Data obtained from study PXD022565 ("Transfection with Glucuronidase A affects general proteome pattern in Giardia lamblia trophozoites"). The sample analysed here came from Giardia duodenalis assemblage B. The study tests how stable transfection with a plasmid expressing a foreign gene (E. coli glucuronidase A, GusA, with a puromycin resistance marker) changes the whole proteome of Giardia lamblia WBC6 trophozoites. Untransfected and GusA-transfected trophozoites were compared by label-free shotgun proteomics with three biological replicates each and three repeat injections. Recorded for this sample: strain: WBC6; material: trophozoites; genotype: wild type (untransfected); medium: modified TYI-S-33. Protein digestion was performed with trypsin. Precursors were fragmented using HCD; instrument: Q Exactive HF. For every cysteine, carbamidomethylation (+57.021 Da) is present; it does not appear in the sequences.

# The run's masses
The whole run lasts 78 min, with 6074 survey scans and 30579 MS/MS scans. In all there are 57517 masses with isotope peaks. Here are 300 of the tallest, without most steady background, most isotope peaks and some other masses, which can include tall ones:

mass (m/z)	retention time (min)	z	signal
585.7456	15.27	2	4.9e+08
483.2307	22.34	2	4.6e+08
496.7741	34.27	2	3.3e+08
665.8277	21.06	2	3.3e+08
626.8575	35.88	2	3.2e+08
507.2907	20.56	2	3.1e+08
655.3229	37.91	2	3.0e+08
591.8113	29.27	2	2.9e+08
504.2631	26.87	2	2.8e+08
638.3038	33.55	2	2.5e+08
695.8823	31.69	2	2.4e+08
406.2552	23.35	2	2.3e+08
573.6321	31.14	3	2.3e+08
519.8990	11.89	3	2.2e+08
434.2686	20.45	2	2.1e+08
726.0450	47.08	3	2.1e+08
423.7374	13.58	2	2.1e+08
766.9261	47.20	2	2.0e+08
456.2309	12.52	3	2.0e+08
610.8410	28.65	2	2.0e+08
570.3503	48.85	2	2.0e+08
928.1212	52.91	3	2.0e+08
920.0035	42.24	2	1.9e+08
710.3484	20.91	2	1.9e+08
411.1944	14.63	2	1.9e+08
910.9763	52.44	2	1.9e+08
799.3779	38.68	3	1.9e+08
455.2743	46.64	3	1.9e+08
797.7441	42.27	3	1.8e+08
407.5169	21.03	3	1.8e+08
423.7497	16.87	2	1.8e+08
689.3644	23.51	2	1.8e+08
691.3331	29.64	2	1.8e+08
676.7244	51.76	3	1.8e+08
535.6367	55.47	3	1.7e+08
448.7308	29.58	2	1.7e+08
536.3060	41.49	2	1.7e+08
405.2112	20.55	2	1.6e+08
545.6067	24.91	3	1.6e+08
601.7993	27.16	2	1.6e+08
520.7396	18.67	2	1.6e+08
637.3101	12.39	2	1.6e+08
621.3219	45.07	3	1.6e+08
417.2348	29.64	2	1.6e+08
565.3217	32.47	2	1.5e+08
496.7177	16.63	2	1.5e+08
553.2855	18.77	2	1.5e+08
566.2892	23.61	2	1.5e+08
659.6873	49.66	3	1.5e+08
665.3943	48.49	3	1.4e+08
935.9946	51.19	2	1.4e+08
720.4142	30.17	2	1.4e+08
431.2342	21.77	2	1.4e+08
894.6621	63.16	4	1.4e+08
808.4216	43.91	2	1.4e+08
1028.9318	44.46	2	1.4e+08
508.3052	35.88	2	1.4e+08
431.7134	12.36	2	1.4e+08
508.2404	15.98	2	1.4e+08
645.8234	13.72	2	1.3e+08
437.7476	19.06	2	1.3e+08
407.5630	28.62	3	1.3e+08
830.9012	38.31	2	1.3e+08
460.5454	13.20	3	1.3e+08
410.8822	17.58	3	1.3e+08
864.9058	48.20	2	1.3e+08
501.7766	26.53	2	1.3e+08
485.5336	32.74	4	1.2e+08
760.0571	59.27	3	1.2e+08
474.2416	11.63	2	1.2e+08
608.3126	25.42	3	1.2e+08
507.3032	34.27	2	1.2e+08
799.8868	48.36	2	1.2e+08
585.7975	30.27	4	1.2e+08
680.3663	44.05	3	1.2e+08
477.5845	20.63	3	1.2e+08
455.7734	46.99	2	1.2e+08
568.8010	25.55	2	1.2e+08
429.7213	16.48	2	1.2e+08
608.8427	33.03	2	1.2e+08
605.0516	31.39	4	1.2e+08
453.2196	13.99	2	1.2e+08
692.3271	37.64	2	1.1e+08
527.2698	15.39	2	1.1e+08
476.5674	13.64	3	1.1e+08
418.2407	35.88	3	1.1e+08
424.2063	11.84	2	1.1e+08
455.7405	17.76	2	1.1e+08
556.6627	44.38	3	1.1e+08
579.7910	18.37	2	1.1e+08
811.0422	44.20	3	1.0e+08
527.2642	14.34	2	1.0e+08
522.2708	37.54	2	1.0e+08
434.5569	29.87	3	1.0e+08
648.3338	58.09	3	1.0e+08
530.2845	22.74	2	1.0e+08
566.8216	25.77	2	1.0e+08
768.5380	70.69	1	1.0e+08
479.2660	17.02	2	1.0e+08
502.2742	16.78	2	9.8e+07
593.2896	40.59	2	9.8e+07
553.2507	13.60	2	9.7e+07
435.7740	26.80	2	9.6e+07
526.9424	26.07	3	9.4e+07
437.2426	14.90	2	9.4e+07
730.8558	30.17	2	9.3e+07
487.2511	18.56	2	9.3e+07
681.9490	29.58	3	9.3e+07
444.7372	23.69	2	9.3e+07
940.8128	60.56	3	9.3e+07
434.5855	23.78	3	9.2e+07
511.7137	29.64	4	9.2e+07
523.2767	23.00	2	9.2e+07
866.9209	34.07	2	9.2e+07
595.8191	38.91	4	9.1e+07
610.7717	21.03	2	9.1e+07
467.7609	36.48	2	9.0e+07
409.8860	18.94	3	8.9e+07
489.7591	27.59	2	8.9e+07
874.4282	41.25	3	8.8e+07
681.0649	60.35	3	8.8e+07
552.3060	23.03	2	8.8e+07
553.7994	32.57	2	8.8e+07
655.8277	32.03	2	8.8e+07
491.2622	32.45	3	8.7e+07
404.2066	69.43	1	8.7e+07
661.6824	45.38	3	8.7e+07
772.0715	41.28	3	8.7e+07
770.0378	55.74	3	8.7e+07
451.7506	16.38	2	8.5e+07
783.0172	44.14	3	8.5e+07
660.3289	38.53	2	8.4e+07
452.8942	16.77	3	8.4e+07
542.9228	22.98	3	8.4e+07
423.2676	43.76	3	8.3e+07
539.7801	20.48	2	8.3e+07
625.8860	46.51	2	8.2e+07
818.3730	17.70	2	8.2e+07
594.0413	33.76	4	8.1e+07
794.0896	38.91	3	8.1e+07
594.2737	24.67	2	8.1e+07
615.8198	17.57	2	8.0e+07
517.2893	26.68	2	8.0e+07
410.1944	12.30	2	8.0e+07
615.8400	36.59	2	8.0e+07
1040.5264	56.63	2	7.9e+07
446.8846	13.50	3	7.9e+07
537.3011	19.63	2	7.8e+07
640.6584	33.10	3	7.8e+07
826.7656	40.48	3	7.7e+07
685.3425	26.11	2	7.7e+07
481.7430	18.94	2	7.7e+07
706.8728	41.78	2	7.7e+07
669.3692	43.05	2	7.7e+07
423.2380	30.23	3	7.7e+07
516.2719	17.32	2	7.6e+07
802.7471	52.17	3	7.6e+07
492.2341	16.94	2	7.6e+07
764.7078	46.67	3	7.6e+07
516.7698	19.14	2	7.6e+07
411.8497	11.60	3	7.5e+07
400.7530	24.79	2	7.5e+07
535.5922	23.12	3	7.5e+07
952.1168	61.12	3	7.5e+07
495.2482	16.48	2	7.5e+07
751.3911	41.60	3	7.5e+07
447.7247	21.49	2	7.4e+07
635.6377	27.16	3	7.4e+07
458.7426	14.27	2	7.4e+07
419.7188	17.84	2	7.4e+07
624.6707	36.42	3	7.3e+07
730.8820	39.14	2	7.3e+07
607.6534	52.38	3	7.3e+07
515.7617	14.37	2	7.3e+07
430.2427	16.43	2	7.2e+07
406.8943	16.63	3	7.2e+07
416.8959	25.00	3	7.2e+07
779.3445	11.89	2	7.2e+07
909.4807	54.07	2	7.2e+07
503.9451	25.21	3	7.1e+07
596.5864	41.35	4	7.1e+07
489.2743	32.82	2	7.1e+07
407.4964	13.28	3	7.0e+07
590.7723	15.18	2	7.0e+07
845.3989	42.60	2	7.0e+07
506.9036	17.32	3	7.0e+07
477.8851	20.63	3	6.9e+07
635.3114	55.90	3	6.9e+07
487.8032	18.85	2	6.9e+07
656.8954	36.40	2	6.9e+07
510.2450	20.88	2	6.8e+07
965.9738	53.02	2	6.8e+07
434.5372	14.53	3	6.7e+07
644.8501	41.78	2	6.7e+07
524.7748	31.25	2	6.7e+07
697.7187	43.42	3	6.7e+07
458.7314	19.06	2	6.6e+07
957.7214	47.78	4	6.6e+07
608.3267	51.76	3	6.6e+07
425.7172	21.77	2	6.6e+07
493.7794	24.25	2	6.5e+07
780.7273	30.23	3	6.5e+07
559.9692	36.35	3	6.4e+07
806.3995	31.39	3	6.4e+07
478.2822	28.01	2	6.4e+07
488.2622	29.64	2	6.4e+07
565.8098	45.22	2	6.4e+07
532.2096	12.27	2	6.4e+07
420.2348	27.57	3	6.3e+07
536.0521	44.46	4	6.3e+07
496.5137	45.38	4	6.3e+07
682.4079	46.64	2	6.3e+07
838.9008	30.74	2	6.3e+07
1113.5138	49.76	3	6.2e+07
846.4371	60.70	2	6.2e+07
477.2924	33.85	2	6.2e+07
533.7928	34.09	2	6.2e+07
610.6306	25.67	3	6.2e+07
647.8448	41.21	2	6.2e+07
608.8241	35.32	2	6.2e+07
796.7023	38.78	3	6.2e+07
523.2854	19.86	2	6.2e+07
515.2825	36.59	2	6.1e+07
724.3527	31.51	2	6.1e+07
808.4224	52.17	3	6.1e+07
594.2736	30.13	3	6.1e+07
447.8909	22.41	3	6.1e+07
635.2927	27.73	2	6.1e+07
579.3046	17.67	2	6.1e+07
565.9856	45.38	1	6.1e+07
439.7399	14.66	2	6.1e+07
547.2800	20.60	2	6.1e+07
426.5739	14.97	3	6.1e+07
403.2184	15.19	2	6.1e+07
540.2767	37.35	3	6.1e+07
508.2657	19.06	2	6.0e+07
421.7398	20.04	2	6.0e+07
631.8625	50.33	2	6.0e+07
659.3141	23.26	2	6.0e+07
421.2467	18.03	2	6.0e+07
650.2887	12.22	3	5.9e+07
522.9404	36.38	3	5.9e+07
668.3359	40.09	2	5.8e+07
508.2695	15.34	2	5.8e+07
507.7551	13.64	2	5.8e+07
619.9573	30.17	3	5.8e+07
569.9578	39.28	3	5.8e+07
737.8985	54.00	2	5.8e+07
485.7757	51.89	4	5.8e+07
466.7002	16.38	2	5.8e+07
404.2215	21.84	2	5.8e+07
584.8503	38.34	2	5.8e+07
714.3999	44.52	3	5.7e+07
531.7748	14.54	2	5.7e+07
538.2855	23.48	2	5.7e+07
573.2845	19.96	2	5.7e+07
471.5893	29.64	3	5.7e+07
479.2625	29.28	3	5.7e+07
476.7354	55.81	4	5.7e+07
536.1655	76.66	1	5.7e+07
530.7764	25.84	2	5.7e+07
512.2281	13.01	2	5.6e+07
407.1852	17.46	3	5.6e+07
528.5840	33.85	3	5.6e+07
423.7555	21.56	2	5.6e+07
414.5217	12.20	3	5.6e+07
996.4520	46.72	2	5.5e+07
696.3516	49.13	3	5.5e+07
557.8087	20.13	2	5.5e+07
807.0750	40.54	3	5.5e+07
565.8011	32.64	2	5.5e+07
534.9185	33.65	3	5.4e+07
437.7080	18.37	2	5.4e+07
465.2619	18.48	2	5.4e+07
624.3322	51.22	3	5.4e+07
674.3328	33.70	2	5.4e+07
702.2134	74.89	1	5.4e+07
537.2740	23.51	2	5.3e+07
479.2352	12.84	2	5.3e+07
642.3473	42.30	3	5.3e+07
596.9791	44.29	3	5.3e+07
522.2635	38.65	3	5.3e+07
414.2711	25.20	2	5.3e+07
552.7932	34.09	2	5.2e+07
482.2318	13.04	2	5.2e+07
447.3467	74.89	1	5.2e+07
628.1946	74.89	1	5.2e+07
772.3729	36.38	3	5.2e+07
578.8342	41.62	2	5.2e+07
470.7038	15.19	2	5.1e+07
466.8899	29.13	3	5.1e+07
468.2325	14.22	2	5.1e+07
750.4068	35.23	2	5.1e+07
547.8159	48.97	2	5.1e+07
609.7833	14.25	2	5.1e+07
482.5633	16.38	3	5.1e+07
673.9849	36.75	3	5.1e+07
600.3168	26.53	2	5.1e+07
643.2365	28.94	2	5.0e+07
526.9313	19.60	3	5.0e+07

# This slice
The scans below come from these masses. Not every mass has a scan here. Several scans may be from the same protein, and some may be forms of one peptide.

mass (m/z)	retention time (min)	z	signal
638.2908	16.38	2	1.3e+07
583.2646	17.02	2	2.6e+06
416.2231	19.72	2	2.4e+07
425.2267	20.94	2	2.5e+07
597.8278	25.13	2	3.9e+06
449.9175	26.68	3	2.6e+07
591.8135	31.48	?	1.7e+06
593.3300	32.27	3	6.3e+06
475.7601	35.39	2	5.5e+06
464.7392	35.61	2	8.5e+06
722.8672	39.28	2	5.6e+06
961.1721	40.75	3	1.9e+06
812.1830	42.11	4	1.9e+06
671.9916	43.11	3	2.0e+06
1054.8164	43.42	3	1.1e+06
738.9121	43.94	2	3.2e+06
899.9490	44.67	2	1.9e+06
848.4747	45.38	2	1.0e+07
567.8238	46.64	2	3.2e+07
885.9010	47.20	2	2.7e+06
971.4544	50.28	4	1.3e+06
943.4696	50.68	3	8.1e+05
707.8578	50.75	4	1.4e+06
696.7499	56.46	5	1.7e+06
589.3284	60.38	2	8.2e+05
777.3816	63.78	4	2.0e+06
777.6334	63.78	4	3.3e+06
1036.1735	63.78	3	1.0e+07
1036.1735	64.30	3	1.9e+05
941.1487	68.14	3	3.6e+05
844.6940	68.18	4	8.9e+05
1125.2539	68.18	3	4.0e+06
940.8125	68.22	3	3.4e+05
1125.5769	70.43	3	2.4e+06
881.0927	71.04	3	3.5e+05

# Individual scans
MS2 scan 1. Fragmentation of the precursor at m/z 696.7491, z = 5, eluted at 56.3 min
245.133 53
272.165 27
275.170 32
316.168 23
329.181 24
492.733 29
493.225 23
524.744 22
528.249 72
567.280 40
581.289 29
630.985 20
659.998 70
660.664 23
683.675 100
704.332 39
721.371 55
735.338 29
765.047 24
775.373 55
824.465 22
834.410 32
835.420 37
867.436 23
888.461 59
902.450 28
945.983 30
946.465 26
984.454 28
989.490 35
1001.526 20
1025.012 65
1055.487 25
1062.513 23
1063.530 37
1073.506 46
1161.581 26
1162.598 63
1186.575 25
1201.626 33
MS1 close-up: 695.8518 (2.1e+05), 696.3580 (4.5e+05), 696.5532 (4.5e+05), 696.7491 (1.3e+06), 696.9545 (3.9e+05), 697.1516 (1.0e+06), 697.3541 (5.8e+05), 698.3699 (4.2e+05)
Candidate sequences:
  LGTNNCIGATALMLASSAGHTHVAEILAHYEAGK selected as M+1 (strong, 90%)
Marked peaks: 683.675 (y20+++); 659.998 (y19+++); 1025.012 (y20++); 888.461 (y8); 721.371 (y21+++); 775.373 (y7); 245.133 (int LM); 1073.506 (b11); 567.280 (y5); 704.332 (y6); 989.490 (y19++); 1201.626 (y11); 275.170 (y3); 945.983 (y18++); 984.454 (b10-H2O); 902.450 (y17++); 272.165 (b3); 1055.487 (b11-H2O); 1186.575 (b12); 765.047 (y22+++); 316.168 (int ALM); 630.985 (y18+++); 1001.526 (y9)

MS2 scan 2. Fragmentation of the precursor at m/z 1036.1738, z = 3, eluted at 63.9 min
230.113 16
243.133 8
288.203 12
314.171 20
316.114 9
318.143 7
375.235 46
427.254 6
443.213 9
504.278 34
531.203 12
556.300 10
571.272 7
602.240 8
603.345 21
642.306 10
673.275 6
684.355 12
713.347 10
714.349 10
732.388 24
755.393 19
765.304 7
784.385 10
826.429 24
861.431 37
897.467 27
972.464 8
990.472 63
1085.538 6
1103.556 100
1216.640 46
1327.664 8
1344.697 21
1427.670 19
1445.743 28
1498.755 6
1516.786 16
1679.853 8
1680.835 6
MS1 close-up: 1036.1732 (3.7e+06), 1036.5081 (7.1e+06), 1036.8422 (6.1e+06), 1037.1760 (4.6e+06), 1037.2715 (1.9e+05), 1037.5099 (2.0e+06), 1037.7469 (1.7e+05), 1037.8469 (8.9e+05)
Candidate sequences:
  IAELEQAAASQDEAYATQILEEEVESLR (very strong, 99%)
Marked peaks: 1103.556 (y9); 990.472 (y8); 1216.640 (y10); 375.235 (y3); 861.431 (y7); 504.278 (y4); 1445.743 (y12); 897.467 (b9); 826.429 (b8); 732.388 (y6); 603.345 (y5); 1344.697 (y11); 314.171 (b3); 755.393 (b7); 1427.670 (b14); 1516.786 (y13); 230.113 (int TQ); 288.203 (y2); 684.355 (b6); 556.300 (b5); 443.213 (int AELE); 316.114 (int DEA); 972.464 (y8-H2O); 243.133 (int EL); 1327.664 (y11-NH3); 1679.853 (y14); 427.254 (b4); 1085.538 (y9-H2O)

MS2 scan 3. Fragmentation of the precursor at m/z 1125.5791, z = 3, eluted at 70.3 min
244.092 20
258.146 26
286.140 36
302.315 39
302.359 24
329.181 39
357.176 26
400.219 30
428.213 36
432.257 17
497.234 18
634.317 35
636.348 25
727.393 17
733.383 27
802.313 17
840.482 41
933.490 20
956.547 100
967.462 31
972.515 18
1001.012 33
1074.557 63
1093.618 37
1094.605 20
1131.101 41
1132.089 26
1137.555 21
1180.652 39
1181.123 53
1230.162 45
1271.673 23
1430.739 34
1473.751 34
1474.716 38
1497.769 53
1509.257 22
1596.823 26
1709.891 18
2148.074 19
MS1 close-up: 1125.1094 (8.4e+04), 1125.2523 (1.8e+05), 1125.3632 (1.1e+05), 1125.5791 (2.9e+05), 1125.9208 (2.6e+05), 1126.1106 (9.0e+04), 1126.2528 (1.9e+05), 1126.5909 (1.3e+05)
Candidate sequences:
  N(deam)GIAASGDDIVVIFGSFLVSSTEHPVNTIGTVR selected as M+1 (strong, 90%)
Marked peaks: 956.547 (y9); 1074.557 (y20++); 1497.769 (y14); 1230.162 (y23++); 1131.101 (y21++); 329.181 (a4); 1180.652 (y22++); 1093.618 (y10); 428.213 (b5); 286.140 (b3); 1430.739 (b15); 1473.751 (y28++); 1001.012 (y19++); 400.219 (a5); 1596.823 (y15); 357.176 (b4); 258.146 (a3); 1509.257 (y29++); 2148.074 (y20); 1709.891 (y16); 972.515 (y18++); 497.234 (b6-H2O); 802.313 (b9); 432.257 (y4)

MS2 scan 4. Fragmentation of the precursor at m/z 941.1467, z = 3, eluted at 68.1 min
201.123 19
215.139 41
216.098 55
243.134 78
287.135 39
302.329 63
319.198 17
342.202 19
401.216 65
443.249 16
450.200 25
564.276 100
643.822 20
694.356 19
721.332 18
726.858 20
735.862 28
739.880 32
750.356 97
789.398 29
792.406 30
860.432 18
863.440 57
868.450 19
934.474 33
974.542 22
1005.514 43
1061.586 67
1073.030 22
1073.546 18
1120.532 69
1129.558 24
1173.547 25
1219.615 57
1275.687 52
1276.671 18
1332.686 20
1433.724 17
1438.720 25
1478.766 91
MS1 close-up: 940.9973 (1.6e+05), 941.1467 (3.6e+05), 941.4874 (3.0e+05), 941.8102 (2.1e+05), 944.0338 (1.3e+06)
Candidate sequences:
  IANCELNTLSGITTLVDAAIWYPER selected as M+1 (strong, 90%)
Marked peaks: 564.276 (y4); 750.356 (y5); 243.134 (int EL); 1120.532 (y9); 401.216 (y3); 1219.615 (y10); 863.440 (y6); 216.098 (int NT); 1005.514 (y8); 215.139 (int TL); 287.135 (y2-NH3); 934.474 (y7); 1173.547 (b11); 1332.686 (y11); 201.123 (int LS); 1433.724 (y12)

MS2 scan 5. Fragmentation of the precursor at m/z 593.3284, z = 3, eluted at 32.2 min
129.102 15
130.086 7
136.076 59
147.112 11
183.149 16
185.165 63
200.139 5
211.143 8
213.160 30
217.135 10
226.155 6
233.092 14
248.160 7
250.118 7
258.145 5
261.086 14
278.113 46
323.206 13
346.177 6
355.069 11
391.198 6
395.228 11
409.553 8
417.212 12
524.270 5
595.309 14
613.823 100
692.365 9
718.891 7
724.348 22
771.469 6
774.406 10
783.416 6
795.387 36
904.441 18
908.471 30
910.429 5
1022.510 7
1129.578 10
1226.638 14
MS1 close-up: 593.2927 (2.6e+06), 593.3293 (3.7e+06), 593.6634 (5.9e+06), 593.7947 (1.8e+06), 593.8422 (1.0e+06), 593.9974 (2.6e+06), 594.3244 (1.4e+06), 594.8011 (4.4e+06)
Candidate sequences:
  VIEPLPPKPDYGPVEK (strong, 90%)
Marked peaks: 613.823 (y11++); 185.165 (a2); 136.076 (immonium Y); 213.160 (b2); 904.441 (y8); 183.149 (int PL-CO); 129.102 (y1-H2O); 1226.638 (y11); 323.206 (int PPK); 417.212 (int YGPV); 147.112 (y1); 774.406 (y14-H2O++); 1129.578 (y10); 692.365 (y6); 211.143 (int PL); 130.086 (y1-NH3); 718.891 (y13++); 226.155 (int PK); 783.416 (y14++); 258.145 (y2-H2O)

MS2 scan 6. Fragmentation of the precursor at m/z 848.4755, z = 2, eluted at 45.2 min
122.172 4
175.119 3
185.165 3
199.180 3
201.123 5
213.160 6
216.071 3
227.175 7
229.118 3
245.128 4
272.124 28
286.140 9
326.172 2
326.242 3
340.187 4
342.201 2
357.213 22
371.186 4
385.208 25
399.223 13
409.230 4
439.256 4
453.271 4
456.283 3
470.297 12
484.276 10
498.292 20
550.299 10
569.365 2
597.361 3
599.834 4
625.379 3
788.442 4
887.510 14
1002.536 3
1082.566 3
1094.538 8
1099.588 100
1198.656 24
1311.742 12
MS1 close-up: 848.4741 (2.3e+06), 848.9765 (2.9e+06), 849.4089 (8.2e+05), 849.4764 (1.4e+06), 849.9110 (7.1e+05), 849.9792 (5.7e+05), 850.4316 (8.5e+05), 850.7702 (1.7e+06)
Candidate sequences:
  VGDIIVPDVYHTVLR (very strong, 99%)
Marked peaks: 1099.588 (y9); 272.124 (b3); 385.208 (b4); 1198.656 (y10); 357.213 (a4); 498.292 (b5); 887.510 (y7); 399.223 (int GDII); 1311.742 (y11); 470.297 (a5); 550.299 (y9++); 286.140 (int GDI); 227.175 (int II); 213.160 (int IV); 201.123 (int TV); 599.834 (y10++); 788.442 (y6); 175.119 (y1); 326.242 (int IIV); 185.165 (int IV-CO); 1002.536 (y8); 597.361 (b6); 625.379 (y5); 199.180 (int II-CO); 229.118 (int DI); 1082.566 (y9-NH3); 569.365 (a6); 342.201 (int DII)

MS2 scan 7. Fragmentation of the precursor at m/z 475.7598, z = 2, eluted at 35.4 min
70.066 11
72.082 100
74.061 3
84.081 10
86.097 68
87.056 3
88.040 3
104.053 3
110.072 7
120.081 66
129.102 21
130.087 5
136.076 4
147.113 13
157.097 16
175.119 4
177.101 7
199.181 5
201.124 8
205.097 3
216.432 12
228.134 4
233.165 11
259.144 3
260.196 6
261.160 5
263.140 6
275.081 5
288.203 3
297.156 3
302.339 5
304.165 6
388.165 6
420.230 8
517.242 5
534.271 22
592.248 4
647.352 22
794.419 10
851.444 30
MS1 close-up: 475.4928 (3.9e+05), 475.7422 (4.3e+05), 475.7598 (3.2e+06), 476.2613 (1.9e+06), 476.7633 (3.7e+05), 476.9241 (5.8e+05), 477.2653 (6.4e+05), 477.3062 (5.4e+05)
Candidate sequences:
  VGFLNCIK (very strong, 99%)
Marked peaks: 72.082 (immonium V); 86.097 (immonium L/I); 120.081 (immonium F); 851.444 (y7); 534.271 (y4); 647.352 (y5); 129.102 (a2); 157.097 (b2); 147.113 (y1); 233.165 (int FL-CO); 84.081 (immonium K-NH3); 794.419 (y6); 420.230 (y3); 177.101 (int GF-CO); 388.165 (int LNC); 260.196 (y2); 304.165 (b3); 275.081 (int NC); 130.087 (y1-NH3); 517.242 (y4-NH3); 261.160 (int FL); 228.134 (int LN); 87.056 (immonium N); 205.097 (int GF)

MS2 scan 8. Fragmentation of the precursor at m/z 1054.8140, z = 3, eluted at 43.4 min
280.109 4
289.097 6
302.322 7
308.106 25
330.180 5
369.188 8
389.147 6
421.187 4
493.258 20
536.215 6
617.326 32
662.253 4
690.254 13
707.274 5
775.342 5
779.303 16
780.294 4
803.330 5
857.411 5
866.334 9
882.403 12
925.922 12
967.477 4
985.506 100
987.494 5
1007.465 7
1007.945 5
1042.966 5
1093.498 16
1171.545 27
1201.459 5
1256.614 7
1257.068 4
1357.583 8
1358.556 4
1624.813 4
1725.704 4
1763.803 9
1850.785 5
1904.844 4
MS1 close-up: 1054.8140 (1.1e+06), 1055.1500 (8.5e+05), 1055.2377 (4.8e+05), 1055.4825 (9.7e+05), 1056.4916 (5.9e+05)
Candidate sequences:
  FCLDNGIGVTAYSPMGGSYADPRDPSGTQK selected as M+1 (strong, 85%)
  FCLDN(deam)GIGVTAYSPMGGSYADPRDPSGTQK (very weak, 5%)
Marked peaks, assuming the first: 985.506 (y9); 617.326 (y6); 1171.545 (y23++); 308.106 (b2); 493.258 (y9++); 1093.498 (y21++); 690.254 (b6-NH3); 882.403 (y17++); 925.922 (y18++); 1763.803 (y17); 369.188 (int DPR); 1256.614 (y25++); 1007.465 (y19++); 536.215 (b4); 389.147 (int CLD); 1042.966 (y20++); 803.330 (b7-NH3); 707.274 (b6); 421.187 (b3); 967.477 (y9-H2O); 280.109 (a2)

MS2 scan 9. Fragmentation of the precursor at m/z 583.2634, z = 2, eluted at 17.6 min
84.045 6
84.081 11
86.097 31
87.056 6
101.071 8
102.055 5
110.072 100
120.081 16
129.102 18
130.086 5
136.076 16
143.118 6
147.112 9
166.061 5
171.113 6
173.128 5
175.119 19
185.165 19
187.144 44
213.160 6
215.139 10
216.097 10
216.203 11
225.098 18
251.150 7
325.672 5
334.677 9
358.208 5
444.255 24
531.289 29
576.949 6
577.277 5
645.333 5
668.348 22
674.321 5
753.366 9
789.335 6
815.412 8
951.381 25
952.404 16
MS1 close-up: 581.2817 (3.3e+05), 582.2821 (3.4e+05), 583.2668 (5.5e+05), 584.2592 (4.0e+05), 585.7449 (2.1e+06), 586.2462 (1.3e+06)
Candidate sequences:
  TLGEENDTMR (weak, 60%)
Marked peaks: 187.144 (a2); 86.097 (immonium L/I); 951.381 (y8); 175.119 (y1); 215.139 (b2); 87.056 (immonium N); 84.045 (immonium E-H2O); 102.055 (immonium E)
Another precursor seems to contribute: HSQYSNNTFHSPTAR [z=3] - 225.098 (b2); 444.255 (y4); 531.289 (y5); 668.348 (y6); 815.412 (y7)

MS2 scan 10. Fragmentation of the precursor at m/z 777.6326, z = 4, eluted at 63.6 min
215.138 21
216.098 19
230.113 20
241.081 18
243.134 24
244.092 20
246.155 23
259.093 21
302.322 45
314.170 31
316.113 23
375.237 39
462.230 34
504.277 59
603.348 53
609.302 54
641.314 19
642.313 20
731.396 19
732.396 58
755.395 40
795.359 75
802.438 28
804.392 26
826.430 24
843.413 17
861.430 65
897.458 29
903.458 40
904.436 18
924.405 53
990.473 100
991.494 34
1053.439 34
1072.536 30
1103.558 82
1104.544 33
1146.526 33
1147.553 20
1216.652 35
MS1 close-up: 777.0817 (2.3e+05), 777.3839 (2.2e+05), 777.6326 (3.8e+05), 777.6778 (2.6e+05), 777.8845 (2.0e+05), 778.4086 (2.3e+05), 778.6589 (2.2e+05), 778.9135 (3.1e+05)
Candidate sequences:
  IAELEQAAASQDEAYATQILEEEVESLR selected as M+1 (strong, 90%)
Marked peaks: 990.473 (y8); 1103.558 (y9); 861.430 (y7); 504.277 (y4); 732.396 (y6); 603.348 (y5); 755.395 (b7); 375.237 (y3); 1216.652 (y10); 314.170 (b3); 897.458 (b9); 826.430 (b8); 243.134 (int EL); 316.113 (int DEA); 259.093 (int EE); 215.138 (int EL-CO); 244.092 (int QD); 230.113 (int TQ); 216.098 (int SQ); 241.081 (int EE-H2O); 843.413 (y7-H2O)

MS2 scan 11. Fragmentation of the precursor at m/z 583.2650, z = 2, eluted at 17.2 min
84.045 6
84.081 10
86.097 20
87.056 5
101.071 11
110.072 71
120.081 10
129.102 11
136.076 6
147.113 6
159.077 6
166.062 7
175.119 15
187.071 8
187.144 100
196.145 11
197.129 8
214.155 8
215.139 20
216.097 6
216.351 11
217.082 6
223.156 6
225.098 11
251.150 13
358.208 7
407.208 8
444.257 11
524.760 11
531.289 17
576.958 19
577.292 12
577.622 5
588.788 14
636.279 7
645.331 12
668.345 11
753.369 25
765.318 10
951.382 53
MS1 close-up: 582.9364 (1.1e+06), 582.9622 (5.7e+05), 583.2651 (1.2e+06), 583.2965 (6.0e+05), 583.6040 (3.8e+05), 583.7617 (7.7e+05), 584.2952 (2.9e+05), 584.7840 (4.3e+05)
Candidate sequences:
  TLGEENDTMR (strong, 90%)
Marked peaks: 187.144 (a2); 951.382 (y8); 215.139 (b2); 86.097 (immonium L/I); 175.119 (y1); 765.318 (y6); 197.129 (b2-H2O); 407.208 (y3); 636.279 (y5); 84.045 (immonium E-H2O); 87.056 (immonium N)

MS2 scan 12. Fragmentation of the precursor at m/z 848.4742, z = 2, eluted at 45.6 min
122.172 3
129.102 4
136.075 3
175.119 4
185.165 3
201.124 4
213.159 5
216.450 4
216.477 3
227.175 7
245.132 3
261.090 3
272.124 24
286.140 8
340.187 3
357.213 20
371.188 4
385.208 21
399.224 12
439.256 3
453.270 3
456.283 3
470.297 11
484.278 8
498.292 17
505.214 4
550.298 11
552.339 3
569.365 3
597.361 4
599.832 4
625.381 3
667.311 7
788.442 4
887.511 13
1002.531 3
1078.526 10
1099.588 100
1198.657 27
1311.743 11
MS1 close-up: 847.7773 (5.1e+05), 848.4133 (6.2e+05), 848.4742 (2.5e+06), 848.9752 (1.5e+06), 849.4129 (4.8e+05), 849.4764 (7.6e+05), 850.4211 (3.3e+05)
The same precursor as scan 6 and at about the same time. The peaks in common include scan 6's y6, y7, y8, y9, y9++, y10, y10++ and y11.
Candidate sequences:
  VGDIIVPDVYHTVLR (very strong, 99%)
Marked peaks: 1099.588 (y9); 1198.657 (y10); 272.124 (b3); 385.208 (b4); 357.213 (a4); 498.292 (b5); 887.511 (y7); 399.224 (int GDII); 470.297 (a5); 1311.743 (y11); 550.298 (y9++); 286.140 (int GDI); 227.175 (int II); 213.159 (int IV); 599.832 (y10++); 201.124 (int TV); 788.442 (y6); 175.119 (y1); 129.102 (a2); 597.361 (b6); 569.365 (a6); 1002.531 (y8); 136.075 (immonium Y); 625.381 (y5); 185.165 (int IV-CO)

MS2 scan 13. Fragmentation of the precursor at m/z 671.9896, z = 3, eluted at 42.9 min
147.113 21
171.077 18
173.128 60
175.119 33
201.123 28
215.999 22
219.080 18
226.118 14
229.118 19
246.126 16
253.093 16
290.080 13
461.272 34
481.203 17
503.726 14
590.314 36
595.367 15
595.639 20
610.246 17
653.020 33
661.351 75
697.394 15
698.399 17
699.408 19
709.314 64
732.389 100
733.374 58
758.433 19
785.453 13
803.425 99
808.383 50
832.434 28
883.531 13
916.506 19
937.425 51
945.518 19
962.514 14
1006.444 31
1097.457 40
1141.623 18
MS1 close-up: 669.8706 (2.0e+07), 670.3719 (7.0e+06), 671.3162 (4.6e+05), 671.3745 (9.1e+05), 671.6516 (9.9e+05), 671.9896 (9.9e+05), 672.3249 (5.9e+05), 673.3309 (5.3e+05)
Candidate sequences: not identified

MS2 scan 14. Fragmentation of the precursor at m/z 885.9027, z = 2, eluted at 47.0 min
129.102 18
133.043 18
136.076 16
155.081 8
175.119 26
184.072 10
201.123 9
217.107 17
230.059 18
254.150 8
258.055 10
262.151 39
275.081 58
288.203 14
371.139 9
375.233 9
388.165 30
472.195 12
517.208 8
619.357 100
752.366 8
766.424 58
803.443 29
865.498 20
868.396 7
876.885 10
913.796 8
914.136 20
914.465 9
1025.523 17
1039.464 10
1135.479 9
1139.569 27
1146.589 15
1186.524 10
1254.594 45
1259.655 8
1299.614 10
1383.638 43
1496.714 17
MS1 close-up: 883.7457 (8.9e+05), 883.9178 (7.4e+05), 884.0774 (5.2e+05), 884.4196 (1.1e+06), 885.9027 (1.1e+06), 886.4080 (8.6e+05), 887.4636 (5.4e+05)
Candidate sequences:
  CNLEDNCVFPFISR (very strong, 99%)
Marked peaks: 619.357 (y5); 766.424 (y6); 275.081 (b2); 1254.594 (y10); 1383.638 (y11); 262.151 (y2); 388.165 (b3); 1139.569 (y9); 175.119 (y1); 865.498 (y7); 133.043 (a1); 1025.523 (y8); 1496.714 (y12); 258.055 (b2-NH3); 375.233 (y3); 201.123 (int IS); 371.139 (b3-NH3); 517.208 (b4)

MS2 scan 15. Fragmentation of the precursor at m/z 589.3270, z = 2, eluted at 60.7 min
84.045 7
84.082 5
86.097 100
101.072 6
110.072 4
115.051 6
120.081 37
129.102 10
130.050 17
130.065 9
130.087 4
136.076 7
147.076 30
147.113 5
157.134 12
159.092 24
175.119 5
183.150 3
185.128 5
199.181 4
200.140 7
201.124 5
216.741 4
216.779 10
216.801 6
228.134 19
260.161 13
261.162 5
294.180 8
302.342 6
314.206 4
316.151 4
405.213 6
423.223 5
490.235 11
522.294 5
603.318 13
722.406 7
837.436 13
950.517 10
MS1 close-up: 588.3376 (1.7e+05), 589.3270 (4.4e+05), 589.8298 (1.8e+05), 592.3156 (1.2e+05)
Candidate sequences:
  (carb)-AILDSLVEFK (strong, 85%)
Marked peaks: 86.097 (immonium L/I); 120.081 (immonium F); 228.134 (b2); 837.436 (y7); 129.102 (y1-H2O); 950.517 (y8); 294.180 (y2); 84.045 (immonium E-H2O); 722.406 (y6); 200.140 (a2); 405.213 (y3-H2O); 115.051 (b1); 423.223 (y3); 147.113 (y1); 201.124 (int SL); 84.082 (immonium K-NH3); 522.294 (y4); 316.151 (int LDS); 130.087 (y1-NH3)

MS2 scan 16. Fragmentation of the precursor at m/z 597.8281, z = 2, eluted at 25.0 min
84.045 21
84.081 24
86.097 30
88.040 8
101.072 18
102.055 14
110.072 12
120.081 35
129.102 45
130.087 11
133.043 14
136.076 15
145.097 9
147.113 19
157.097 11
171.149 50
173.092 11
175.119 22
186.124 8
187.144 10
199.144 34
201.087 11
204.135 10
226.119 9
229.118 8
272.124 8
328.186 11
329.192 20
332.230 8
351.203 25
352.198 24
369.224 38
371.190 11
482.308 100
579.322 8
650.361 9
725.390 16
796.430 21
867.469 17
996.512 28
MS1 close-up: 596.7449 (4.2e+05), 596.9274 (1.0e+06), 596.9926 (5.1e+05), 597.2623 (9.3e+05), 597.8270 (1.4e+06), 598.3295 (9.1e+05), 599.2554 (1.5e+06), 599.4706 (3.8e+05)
Candidate sequences:
  VVEAAEPGLPGR (very strong, 99%)
Marked peaks: 171.149 (a2); 199.144 (b2); 86.097 (immonium L/I); 996.512 (y10); 175.119 (y1); 796.430 (y8); 84.045 (immonium E-H2O); 329.192 (y3); 867.469 (y9); 725.390 (y7); 102.055 (immonium E); 371.190 (int VEAA); 328.186 (b3); 579.322 (y6-NH3); 272.124 (int EAA)

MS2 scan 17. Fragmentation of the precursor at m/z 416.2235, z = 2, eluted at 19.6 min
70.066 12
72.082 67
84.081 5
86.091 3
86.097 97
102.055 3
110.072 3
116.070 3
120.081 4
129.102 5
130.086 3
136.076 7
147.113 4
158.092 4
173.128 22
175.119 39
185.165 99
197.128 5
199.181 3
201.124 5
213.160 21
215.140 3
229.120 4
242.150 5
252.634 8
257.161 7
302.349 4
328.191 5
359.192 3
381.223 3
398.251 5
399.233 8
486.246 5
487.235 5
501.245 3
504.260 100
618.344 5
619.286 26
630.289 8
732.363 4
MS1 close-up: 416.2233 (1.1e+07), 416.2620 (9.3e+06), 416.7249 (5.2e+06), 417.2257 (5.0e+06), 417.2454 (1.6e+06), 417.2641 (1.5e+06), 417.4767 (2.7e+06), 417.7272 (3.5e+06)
Candidate sequences:
  VIDPTMR (very strong, 99%)
Marked peaks: 504.260 (y4); 185.165 (a2); 86.097 (immonium L/I); 72.082 (immonium V); 175.119 (y1); 619.286 (y5); 213.160 (b2); 70.066 (immonium P); 252.634 (y4++); 486.246 (y4-H2O); 201.124 (int ID-CO); 487.235 (y4-NH3); 158.092 (y1-NH3); 229.120 (int ID)

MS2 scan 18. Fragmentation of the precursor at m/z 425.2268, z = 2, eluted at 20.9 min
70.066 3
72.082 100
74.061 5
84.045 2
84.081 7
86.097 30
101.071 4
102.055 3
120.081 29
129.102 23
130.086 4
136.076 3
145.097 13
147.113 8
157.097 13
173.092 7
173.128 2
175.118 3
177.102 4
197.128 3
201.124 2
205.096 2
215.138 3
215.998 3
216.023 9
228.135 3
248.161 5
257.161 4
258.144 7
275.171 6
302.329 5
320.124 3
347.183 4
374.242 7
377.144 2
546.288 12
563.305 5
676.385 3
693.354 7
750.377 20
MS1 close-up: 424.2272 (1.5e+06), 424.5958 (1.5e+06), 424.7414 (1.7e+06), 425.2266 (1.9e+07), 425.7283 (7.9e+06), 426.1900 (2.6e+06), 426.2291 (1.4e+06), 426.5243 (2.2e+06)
Candidate sequences:
  VGFGDVQK (very strong, 99%)
Marked peaks: 72.082 (immonium V); 120.081 (immonium F); 129.102 (a2); 750.377 (y7); 157.097 (b2); 546.288 (y5); 147.113 (y1); 693.354 (y6); 258.144 (y2-NH3); 84.081 (immonium K-NH3); 374.242 (y3); 275.171 (y2); 130.086 (y1-NH3); 347.183 (y6++); 257.161 (y2-H2O); 177.102 (int GF-CO); 101.071 (immonium Q); 320.124 (int FGD); 228.135 (int VQ); 84.045 (immonium Q-NH3); 377.144 (int GFGD); 205.096 (int GF)

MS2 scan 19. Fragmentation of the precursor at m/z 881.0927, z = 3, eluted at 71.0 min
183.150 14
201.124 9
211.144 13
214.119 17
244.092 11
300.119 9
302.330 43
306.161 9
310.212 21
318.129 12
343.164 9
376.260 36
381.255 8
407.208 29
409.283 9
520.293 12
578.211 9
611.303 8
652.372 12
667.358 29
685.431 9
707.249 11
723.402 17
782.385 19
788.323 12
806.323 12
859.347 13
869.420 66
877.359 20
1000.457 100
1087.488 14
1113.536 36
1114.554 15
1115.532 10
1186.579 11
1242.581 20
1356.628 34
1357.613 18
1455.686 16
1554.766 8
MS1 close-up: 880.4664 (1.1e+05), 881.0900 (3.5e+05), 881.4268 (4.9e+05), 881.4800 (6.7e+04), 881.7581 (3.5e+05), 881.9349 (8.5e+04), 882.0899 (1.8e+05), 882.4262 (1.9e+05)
Candidate sequences:
  TTDMEEVAPIVVNEIMSDFLTMR (very strong, 99%)
Marked peaks: 1000.457 (y8); 869.420 (y7); 1113.536 (y9); 1356.628 (y11); 667.358 (y5); 407.208 (y3); 310.212 (int PIV); 877.359 (b8); 1242.581 (y10); 782.385 (y6); 214.119 (int VN); 1455.686 (y12); 183.150 (int PI-CO); 1087.488 (b10); 859.347 (b8-H2O); 211.144 (int PI); 806.323 (b7); 788.323 (b7-H2O); 520.293 (y4); 318.129 (b3); 1186.579 (b11); 707.249 (b6); 244.092 (int NE); 300.119 (b3-H2O); 306.161 (y2); 409.283 (int PIVV); 578.211 (b5); 343.164 (int VNE); 1554.766 (y13)

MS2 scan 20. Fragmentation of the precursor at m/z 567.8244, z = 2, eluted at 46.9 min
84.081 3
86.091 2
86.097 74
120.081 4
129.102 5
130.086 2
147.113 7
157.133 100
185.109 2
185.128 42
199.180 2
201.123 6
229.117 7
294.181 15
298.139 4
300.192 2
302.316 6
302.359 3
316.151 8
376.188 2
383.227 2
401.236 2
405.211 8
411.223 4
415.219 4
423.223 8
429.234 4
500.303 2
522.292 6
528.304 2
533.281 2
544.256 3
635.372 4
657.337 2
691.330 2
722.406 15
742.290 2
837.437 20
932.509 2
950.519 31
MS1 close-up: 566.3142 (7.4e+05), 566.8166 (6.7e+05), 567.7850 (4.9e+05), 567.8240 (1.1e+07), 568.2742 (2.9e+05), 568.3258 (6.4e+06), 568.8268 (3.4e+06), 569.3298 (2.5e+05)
Compared with scan 15, the neutral mass is about 43.01 Da lighter. Recurring here: that scan's y1, y2, y3, y4, y6, y7 and y8. Shifted by that mass: scan 15's b2 to 185.128.
Candidate sequences:
  AILDSLVEFK (very strong, 99%)
Marked peaks: 157.133 (a2); 86.097 (immonium L/I); 185.128 (b2); 950.519 (y8); 837.437 (y7); 294.181 (y2); 722.406 (y6); 316.151 (int LDS); 423.223 (y3); 405.211 (y3-H2O); 229.117 (int LD); 147.113 (y1); 522.292 (y4); 201.123 (int SL); 129.102 (y1-H2O); 298.139 (int LDS-H2O); 120.081 (immonium F); 635.372 (y5); 429.234 (int ILDS); 415.219 (int DSLV); 84.081 (immonium K-NH3); 300.192 (int SLV); 130.086 (y1-NH3); 376.188 (int VEF); 932.509 (y8-H2O)

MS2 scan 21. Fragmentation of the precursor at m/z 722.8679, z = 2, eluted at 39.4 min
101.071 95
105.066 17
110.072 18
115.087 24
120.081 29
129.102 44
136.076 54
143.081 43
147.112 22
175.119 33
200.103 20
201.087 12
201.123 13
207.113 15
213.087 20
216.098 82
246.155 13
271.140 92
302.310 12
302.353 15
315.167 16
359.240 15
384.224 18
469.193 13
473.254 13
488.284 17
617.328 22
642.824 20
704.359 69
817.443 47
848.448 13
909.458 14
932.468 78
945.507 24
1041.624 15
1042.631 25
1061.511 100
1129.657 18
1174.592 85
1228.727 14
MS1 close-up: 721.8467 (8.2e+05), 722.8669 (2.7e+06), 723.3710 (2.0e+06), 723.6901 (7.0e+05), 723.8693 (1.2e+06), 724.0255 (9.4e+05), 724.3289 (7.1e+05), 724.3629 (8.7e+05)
Candidate sequences:
  AAQLEDLSEELAR (very strong, 99%)
Marked peaks: 1061.511 (y9); 101.071 (immonium Q); 271.140 (b3); 1174.592 (y10); 932.468 (y8); 704.359 (y6); 817.443 (y7); 143.081 (b2); 175.119 (y1); 115.087 (a2); 617.328 (y5); 642.824 (y11-H2O++); 200.103 (int AQ); 384.224 (b4); 488.284 (y4); 359.240 (y3); 246.155 (y2); 201.123 (int LS)

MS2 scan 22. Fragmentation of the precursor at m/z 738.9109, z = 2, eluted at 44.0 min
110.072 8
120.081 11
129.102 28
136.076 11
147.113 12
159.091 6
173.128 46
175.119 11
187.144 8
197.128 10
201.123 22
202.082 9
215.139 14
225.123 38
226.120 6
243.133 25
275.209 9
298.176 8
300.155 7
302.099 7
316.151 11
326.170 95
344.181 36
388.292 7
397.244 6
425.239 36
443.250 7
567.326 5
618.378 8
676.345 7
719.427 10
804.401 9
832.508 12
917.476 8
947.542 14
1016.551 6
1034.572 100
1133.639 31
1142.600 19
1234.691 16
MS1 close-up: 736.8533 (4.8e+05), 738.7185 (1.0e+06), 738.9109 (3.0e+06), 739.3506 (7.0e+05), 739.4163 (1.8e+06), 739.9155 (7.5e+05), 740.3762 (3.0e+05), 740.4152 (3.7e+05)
Candidate sequences:
  (ac)-SLTVSDLTTELKK (very strong, 99%)
Marked peaks: 1034.572 (y9); 326.170 (b3-H2O); 225.123 (b2-H2O); 344.181 (b3); 425.239 (b4-H2O); 1133.639 (y10); 129.102 (y1-H2O); 243.133 (b2); 1234.691 (y11); 947.542 (y8); 215.139 (a2); 832.508 (y7); 147.113 (y1); 719.427 (y6); 275.209 (y2); 618.378 (y5); 443.250 (b4); 388.292 (y3); 1016.551 (y9-H2O); 567.326 (y10++)
Another precursor seems to contribute: SLDADILTKDPQLQEAMVAR [z=3] - 175.119 (y1); 201.123 (b2); 316.151 (b3); 676.345 (y6); 804.401 (y7); 1142.600 (y10)

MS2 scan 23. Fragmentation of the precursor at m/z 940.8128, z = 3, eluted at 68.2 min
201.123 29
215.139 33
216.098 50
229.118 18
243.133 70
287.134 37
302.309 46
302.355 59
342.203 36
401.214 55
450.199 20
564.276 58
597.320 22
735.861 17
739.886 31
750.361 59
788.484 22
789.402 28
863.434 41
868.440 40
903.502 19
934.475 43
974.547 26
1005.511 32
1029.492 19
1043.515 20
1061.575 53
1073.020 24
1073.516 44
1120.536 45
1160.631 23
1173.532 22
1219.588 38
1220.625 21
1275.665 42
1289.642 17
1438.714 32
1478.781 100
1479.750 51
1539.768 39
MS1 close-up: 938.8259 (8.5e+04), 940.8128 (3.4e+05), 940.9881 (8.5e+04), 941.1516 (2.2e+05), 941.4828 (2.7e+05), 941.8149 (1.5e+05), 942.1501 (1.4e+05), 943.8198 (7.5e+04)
Candidate sequences:
  IANCELNTLSGITTLVDAAIWYPER (strong, 90%)
Marked peaks: 750.361 (y5); 564.276 (y4); 401.214 (y3); 1120.536 (y9); 934.475 (y7); 863.434 (y6); 1219.588 (y10); 287.134 (y2-NH3); 1005.511 (y8); 1029.492 (b9)

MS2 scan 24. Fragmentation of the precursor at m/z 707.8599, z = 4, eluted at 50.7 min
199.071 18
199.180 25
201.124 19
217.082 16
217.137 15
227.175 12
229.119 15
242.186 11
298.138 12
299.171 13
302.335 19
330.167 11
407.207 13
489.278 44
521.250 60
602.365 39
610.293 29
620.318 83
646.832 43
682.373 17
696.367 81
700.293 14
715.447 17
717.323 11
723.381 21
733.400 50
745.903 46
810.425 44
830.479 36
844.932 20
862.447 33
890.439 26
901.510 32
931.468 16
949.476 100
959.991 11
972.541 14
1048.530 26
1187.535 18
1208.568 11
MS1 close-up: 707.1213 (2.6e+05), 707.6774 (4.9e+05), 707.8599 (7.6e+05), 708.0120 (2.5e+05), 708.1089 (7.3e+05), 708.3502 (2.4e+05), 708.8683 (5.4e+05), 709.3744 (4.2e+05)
Candidate sequences:
  LKQVINHTGEGDVVECVSELVNTMR selected as M+1 (very strong, 99%)
Marked peaks: 949.476 (y8); 620.318 (y5); 696.367 (b13++); 521.250 (y4); 733.400 (y6); 745.903 (b14++); 810.425 (b15++); 646.832 (b12++); 862.447 (y7); 890.439 (b16++); 201.124 (int VE-CO); 199.071 (int SE-H2O); 217.082 (int SE); 931.468 (y8-H2O); 229.119 (int VE); 407.207 (y3); 242.186 (b2); 330.167 (int SEL); 1208.568 (y10)

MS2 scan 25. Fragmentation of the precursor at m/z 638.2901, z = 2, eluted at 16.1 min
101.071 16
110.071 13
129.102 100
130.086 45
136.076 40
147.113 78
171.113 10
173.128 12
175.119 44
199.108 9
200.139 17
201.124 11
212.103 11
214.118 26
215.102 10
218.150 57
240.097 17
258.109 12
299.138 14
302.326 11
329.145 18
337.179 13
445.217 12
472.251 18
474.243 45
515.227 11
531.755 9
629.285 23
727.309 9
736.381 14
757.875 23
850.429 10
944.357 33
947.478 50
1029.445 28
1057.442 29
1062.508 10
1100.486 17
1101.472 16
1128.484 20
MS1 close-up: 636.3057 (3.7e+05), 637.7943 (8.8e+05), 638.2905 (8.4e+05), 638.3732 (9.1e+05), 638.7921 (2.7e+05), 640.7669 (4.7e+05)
Candidate sequences:
  YYRDECGLAK selected as M+1 (moderate, 65%)
Marked peaks: 129.102 (y1-H2O); 147.113 (y1); 218.150 (y2); 130.086 (y1-NH3); 136.076 (immonium Y); 944.357 (b7); 1057.442 (b8); 1029.445 (a8); 629.285 (p-NH3++); 1128.484 (b9); 1100.486 (a9); 200.139 (y2-H2O); 299.138 (a2); 201.124 (y2-NH3); 727.309 (b5)

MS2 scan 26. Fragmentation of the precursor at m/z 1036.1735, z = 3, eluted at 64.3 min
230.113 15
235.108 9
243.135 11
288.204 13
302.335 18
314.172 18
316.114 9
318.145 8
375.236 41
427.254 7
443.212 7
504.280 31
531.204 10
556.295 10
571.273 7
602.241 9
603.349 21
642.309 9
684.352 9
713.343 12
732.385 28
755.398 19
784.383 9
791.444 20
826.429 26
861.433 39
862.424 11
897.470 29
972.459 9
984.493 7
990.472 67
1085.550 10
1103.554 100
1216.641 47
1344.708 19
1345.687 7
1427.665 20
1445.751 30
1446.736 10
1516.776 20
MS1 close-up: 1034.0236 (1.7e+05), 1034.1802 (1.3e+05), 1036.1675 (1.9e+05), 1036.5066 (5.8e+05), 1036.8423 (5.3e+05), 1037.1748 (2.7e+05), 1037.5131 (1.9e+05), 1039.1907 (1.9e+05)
Same precursor as scan 2 and at about the same time. Shared peaks include scan 2's y6, y7, y8, y9, y10, y11, y12 and y13.
Candidate sequences:
  IAELEQAAASQDEAYATQILEEEVESLR (very strong, 99%)
Marked peaks: 1103.554 (y9); 990.472 (y8); 1216.641 (y10); 375.236 (y3); 861.433 (y7); 504.280 (y4); 1445.751 (y12); 897.470 (b9); 732.385 (y6); 826.429 (b8); 603.349 (y5); 1427.665 (b14); 1516.776 (y13); 1344.708 (y11); 755.398 (b7); 314.172 (b3); 230.113 (int TQ); 288.204 (y2); 243.135 (int EL); 1085.550 (y9-H2O); 556.295 (b5); 684.352 (b6); 972.459 (y8-H2O); 235.108 (int AY); 316.114 (int DEA); 427.254 (b4); 443.212 (int AELE); 984.493 (b10)

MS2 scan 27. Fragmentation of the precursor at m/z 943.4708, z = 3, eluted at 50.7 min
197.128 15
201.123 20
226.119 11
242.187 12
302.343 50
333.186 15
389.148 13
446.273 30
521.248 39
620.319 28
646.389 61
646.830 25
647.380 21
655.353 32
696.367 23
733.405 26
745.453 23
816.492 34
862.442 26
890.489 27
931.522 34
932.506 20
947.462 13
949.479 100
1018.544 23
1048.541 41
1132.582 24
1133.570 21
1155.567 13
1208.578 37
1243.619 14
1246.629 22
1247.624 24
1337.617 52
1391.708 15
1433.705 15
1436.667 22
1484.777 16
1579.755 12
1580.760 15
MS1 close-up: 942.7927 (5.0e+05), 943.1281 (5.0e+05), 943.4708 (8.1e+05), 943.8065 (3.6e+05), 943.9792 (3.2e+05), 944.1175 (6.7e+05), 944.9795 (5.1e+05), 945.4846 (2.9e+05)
Candidate sequences:
  LKQVINHTGEGDVVECVSELVNTMR selected as M+1 (strong, 90%)
Marked peaks: 949.479 (y8); 1337.617 (y11); 1048.541 (y9); 521.248 (y4); 1208.578 (y10); 620.319 (y5); 733.405 (y6); 862.442 (y7); 646.830 (b12++); 696.367 (b13++); 1436.667 (y12); 1391.708 (b13); 389.148 (int VEC); 242.187 (b2)

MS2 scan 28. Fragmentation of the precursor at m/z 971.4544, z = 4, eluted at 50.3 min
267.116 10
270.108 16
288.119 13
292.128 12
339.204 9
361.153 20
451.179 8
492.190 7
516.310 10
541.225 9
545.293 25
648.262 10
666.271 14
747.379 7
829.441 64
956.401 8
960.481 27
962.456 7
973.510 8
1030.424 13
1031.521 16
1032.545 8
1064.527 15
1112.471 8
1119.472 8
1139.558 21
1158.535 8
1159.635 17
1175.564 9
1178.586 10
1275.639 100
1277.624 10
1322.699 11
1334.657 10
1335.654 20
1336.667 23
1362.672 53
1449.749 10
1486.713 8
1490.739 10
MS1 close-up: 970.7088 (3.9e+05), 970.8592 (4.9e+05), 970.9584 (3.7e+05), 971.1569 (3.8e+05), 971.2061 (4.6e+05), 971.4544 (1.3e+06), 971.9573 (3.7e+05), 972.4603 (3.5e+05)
Candidate sequences: unidentified

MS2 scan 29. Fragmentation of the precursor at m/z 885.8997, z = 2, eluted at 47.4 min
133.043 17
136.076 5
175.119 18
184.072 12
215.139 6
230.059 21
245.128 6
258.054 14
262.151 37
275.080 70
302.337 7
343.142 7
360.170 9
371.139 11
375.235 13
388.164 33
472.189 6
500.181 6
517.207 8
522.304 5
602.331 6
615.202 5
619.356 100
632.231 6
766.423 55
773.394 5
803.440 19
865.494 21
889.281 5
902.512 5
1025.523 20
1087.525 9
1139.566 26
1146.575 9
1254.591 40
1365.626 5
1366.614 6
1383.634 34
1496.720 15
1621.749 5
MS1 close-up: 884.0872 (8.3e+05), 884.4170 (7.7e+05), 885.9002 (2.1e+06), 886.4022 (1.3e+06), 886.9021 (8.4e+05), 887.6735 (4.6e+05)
The same precursor as scan 14 and at about the same time. Shared peaks include that scan's y5, y6, y7, y8, y9, y10, y11 and y12.
Candidate sequences:
  CNLEDNCVFPFISR (very strong, 99%)
Marked peaks: 619.356 (y5); 275.080 (b2); 766.423 (y6); 1254.591 (y10); 262.151 (y2); 1383.634 (y11); 388.164 (b3); 1139.566 (y9); 865.494 (y7); 1025.523 (y8); 175.119 (y1); 133.043 (a1); 1496.720 (y12); 258.054 (b2-NH3); 375.235 (y3); 371.139 (b3-NH3); 360.170 (a3); 517.207 (b4); 632.231 (b5); 245.128 (y2-NH3); 1366.614 (y11-NH3); 500.181 (b4-NH3); 602.331 (y5-NH3); 522.304 (y4); 1365.626 (y11-H2O); 889.281 (b7-NH3); 615.202 (b5-NH3)

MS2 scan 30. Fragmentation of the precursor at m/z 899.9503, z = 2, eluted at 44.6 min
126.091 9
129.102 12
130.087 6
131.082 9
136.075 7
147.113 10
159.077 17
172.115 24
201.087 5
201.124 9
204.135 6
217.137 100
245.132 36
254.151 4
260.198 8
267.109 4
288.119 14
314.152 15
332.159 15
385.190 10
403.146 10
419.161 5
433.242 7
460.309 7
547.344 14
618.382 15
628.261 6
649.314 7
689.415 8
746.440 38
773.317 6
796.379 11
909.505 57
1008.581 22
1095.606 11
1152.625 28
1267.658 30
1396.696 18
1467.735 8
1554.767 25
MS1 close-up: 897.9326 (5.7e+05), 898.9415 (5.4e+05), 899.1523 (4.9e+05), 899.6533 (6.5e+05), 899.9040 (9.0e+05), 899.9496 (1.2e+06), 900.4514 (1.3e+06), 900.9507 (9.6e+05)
Candidate sequences:
  MISAEDGSVYGAASSLLK (very strong, 99%)
Marked peaks: 217.137 (a2); 909.505 (y9); 746.440 (y8); 245.132 (b2); 1267.658 (y13); 1152.625 (y12); 1554.767 (y16); 1008.581 (y10); 1396.696 (y14); 159.077 (int SA); 314.152 (b3-H2O); 618.382 (y6); 288.119 (int SAE); 547.344 (y5); 129.102 (y1-H2O); 1095.606 (y11); 403.146 (int SAED); 385.190 (b4-H2O); 147.113 (y1); 131.082 (int SA-CO); 201.124 (int IS); 1467.735 (y15); 689.415 (y7); 260.198 (y2); 460.309 (y4); 136.075 (immonium Y); 130.087 (y1-NH3); 773.317 (b8-H2O); 201.087 (int AE)

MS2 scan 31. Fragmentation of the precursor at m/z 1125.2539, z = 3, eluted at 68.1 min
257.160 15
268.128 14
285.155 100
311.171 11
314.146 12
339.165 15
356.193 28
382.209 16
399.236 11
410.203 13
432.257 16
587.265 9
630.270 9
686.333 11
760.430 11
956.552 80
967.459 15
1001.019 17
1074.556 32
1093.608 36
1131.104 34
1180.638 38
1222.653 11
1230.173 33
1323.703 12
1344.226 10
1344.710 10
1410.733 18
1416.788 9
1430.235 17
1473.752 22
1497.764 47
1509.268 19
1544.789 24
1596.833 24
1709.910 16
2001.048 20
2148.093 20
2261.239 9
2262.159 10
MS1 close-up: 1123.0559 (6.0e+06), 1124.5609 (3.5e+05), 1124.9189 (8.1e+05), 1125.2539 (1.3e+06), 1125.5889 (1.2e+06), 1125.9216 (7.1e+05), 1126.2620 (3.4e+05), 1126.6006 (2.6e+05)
Candidate sequences:
  NGIAASGDDIVVIFGSFLVSSTEHPVNTIGTVR selected as M+1 (very strong, 99%)
Marked peaks: 285.155 (b3); 956.552 (y9); 1497.764 (y14); 1180.638 (y22++); 1093.608 (y10); 1131.104 (y21++); 1230.173 (y23++); 1074.556 (y20++); 356.193 (b4); 1596.833 (y15); 1544.789 (y30++); 1473.752 (y28++); 2148.093 (y20); 2001.048 (y19); 1509.268 (y29++); 1410.733 (y13); 1001.019 (y19++); 1430.235 (y27++); 432.257 (y4); 1709.910 (y16); 339.165 (b4-NH3); 257.160 (a3); 268.128 (b3-NH3); 410.203 (b5-NH3); 1323.703 (y12); 311.171 (int PVN); 1222.653 (y11); 760.430 (y7); 1344.226 (y25++); 2262.159 (b23-H2O)

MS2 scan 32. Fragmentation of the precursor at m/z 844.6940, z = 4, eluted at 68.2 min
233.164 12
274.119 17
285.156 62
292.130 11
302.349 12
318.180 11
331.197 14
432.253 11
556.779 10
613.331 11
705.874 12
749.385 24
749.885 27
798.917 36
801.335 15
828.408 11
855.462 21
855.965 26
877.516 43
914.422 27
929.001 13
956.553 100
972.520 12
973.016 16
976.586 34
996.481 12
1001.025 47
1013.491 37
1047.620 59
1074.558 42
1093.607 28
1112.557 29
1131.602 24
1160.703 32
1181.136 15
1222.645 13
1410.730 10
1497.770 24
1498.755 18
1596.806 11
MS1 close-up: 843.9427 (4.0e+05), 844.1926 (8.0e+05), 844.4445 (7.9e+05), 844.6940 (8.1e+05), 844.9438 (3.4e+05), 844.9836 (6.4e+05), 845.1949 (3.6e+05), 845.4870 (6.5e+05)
Candidate sequences:
  NGIAASGDDIVVIFGSFLVSSTEHPVNTIGTVR selected as M+3 (very strong, 99%)
Marked peaks: 956.553 (y9); 285.156 (b3); 1001.025 (y19++); 1074.558 (y20++); 1013.491 (b11); 798.917 (y15++); 1112.557 (b12); 1093.607 (y10); 914.422 (b10); 749.885 (y14++ isotope); 855.965 (y16++ isotope); 1497.770 (y14); 749.385 (y14++); 855.462 (y16++); 1498.755 (b16-H2O); 274.119 (int FGS-H2O); 973.016 (y18++ isotope); 801.335 (b9); 929.001 (y17++); 1222.645 (y11); 972.520 (y18++); 705.874 (y13++); 432.253 (y4); 318.180 (int IFG); 292.130 (int FGS); 1410.730 (y13)

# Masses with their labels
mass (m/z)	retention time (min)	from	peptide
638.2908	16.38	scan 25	YYRDECGLAK selected as M+1 (uncertain)
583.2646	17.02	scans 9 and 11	TLGEENDTMR
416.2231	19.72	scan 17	VIDPTMR
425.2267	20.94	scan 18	VGFGDVQK
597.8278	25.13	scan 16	VVEAAEPGLPGR
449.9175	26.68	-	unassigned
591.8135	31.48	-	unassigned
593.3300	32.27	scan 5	VIEPLPPKPDYGPVEK
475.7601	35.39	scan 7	VGFLNCIK
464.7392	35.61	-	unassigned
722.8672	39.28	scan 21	AAQLEDLSEELAR
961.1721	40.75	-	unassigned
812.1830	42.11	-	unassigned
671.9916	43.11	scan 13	unassigned
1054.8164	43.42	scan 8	FCLDNGIGVTAYSPMGGSYADPRDPSGTQK selected as M+1
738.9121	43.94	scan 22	(ac)-SLTVSDLTTELKK
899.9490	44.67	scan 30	MISAEDGSVYGAASSLLK
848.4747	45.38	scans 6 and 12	VGDIIVPDVYHTVLR
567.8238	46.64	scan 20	AILDSLVEFK
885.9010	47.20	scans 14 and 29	CNLEDNCVFPFISR
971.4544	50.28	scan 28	unassigned
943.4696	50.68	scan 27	LKQVINHTGEGDVVECVSELVNTMR selected as M+1
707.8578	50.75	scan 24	LKQVINHTGEGDVVECVSELVNTMR selected as M+1
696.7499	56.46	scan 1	LGTNNCIGATALMLASSAGHTHVAEILAHYEAGK selected as M+1
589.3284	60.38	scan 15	(carb)-AILDSLVEFK
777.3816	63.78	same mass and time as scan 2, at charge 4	IAELEQAAASQDEAYATQILEEEVESLR
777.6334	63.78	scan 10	IAELEQAAASQDEAYATQILEEEVESLR selected as M+1
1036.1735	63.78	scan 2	IAELEQAAASQDEAYATQILEEEVESLR
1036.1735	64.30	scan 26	IAELEQAAASQDEAYATQILEEEVESLR
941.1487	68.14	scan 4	IANCELNTLSGITTLVDAAIWYPER selected as M+1
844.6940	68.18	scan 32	NGIAASGDDIVVIFGSFLVSSTEHPVNTIGTVR selected as M+3
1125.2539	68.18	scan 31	NGIAASGDDIVVIFGSFLVSSTEHPVNTIGTVR selected as M+1
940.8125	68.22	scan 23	IANCELNTLSGITTLVDAAIWYPER
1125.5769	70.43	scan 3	N(deam)GIAASGDDIVVIFGSFLVSSTEHPVNTIGTVR selected as M+1
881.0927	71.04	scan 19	TTDMEEVAPIVVNEIMSDFLTMR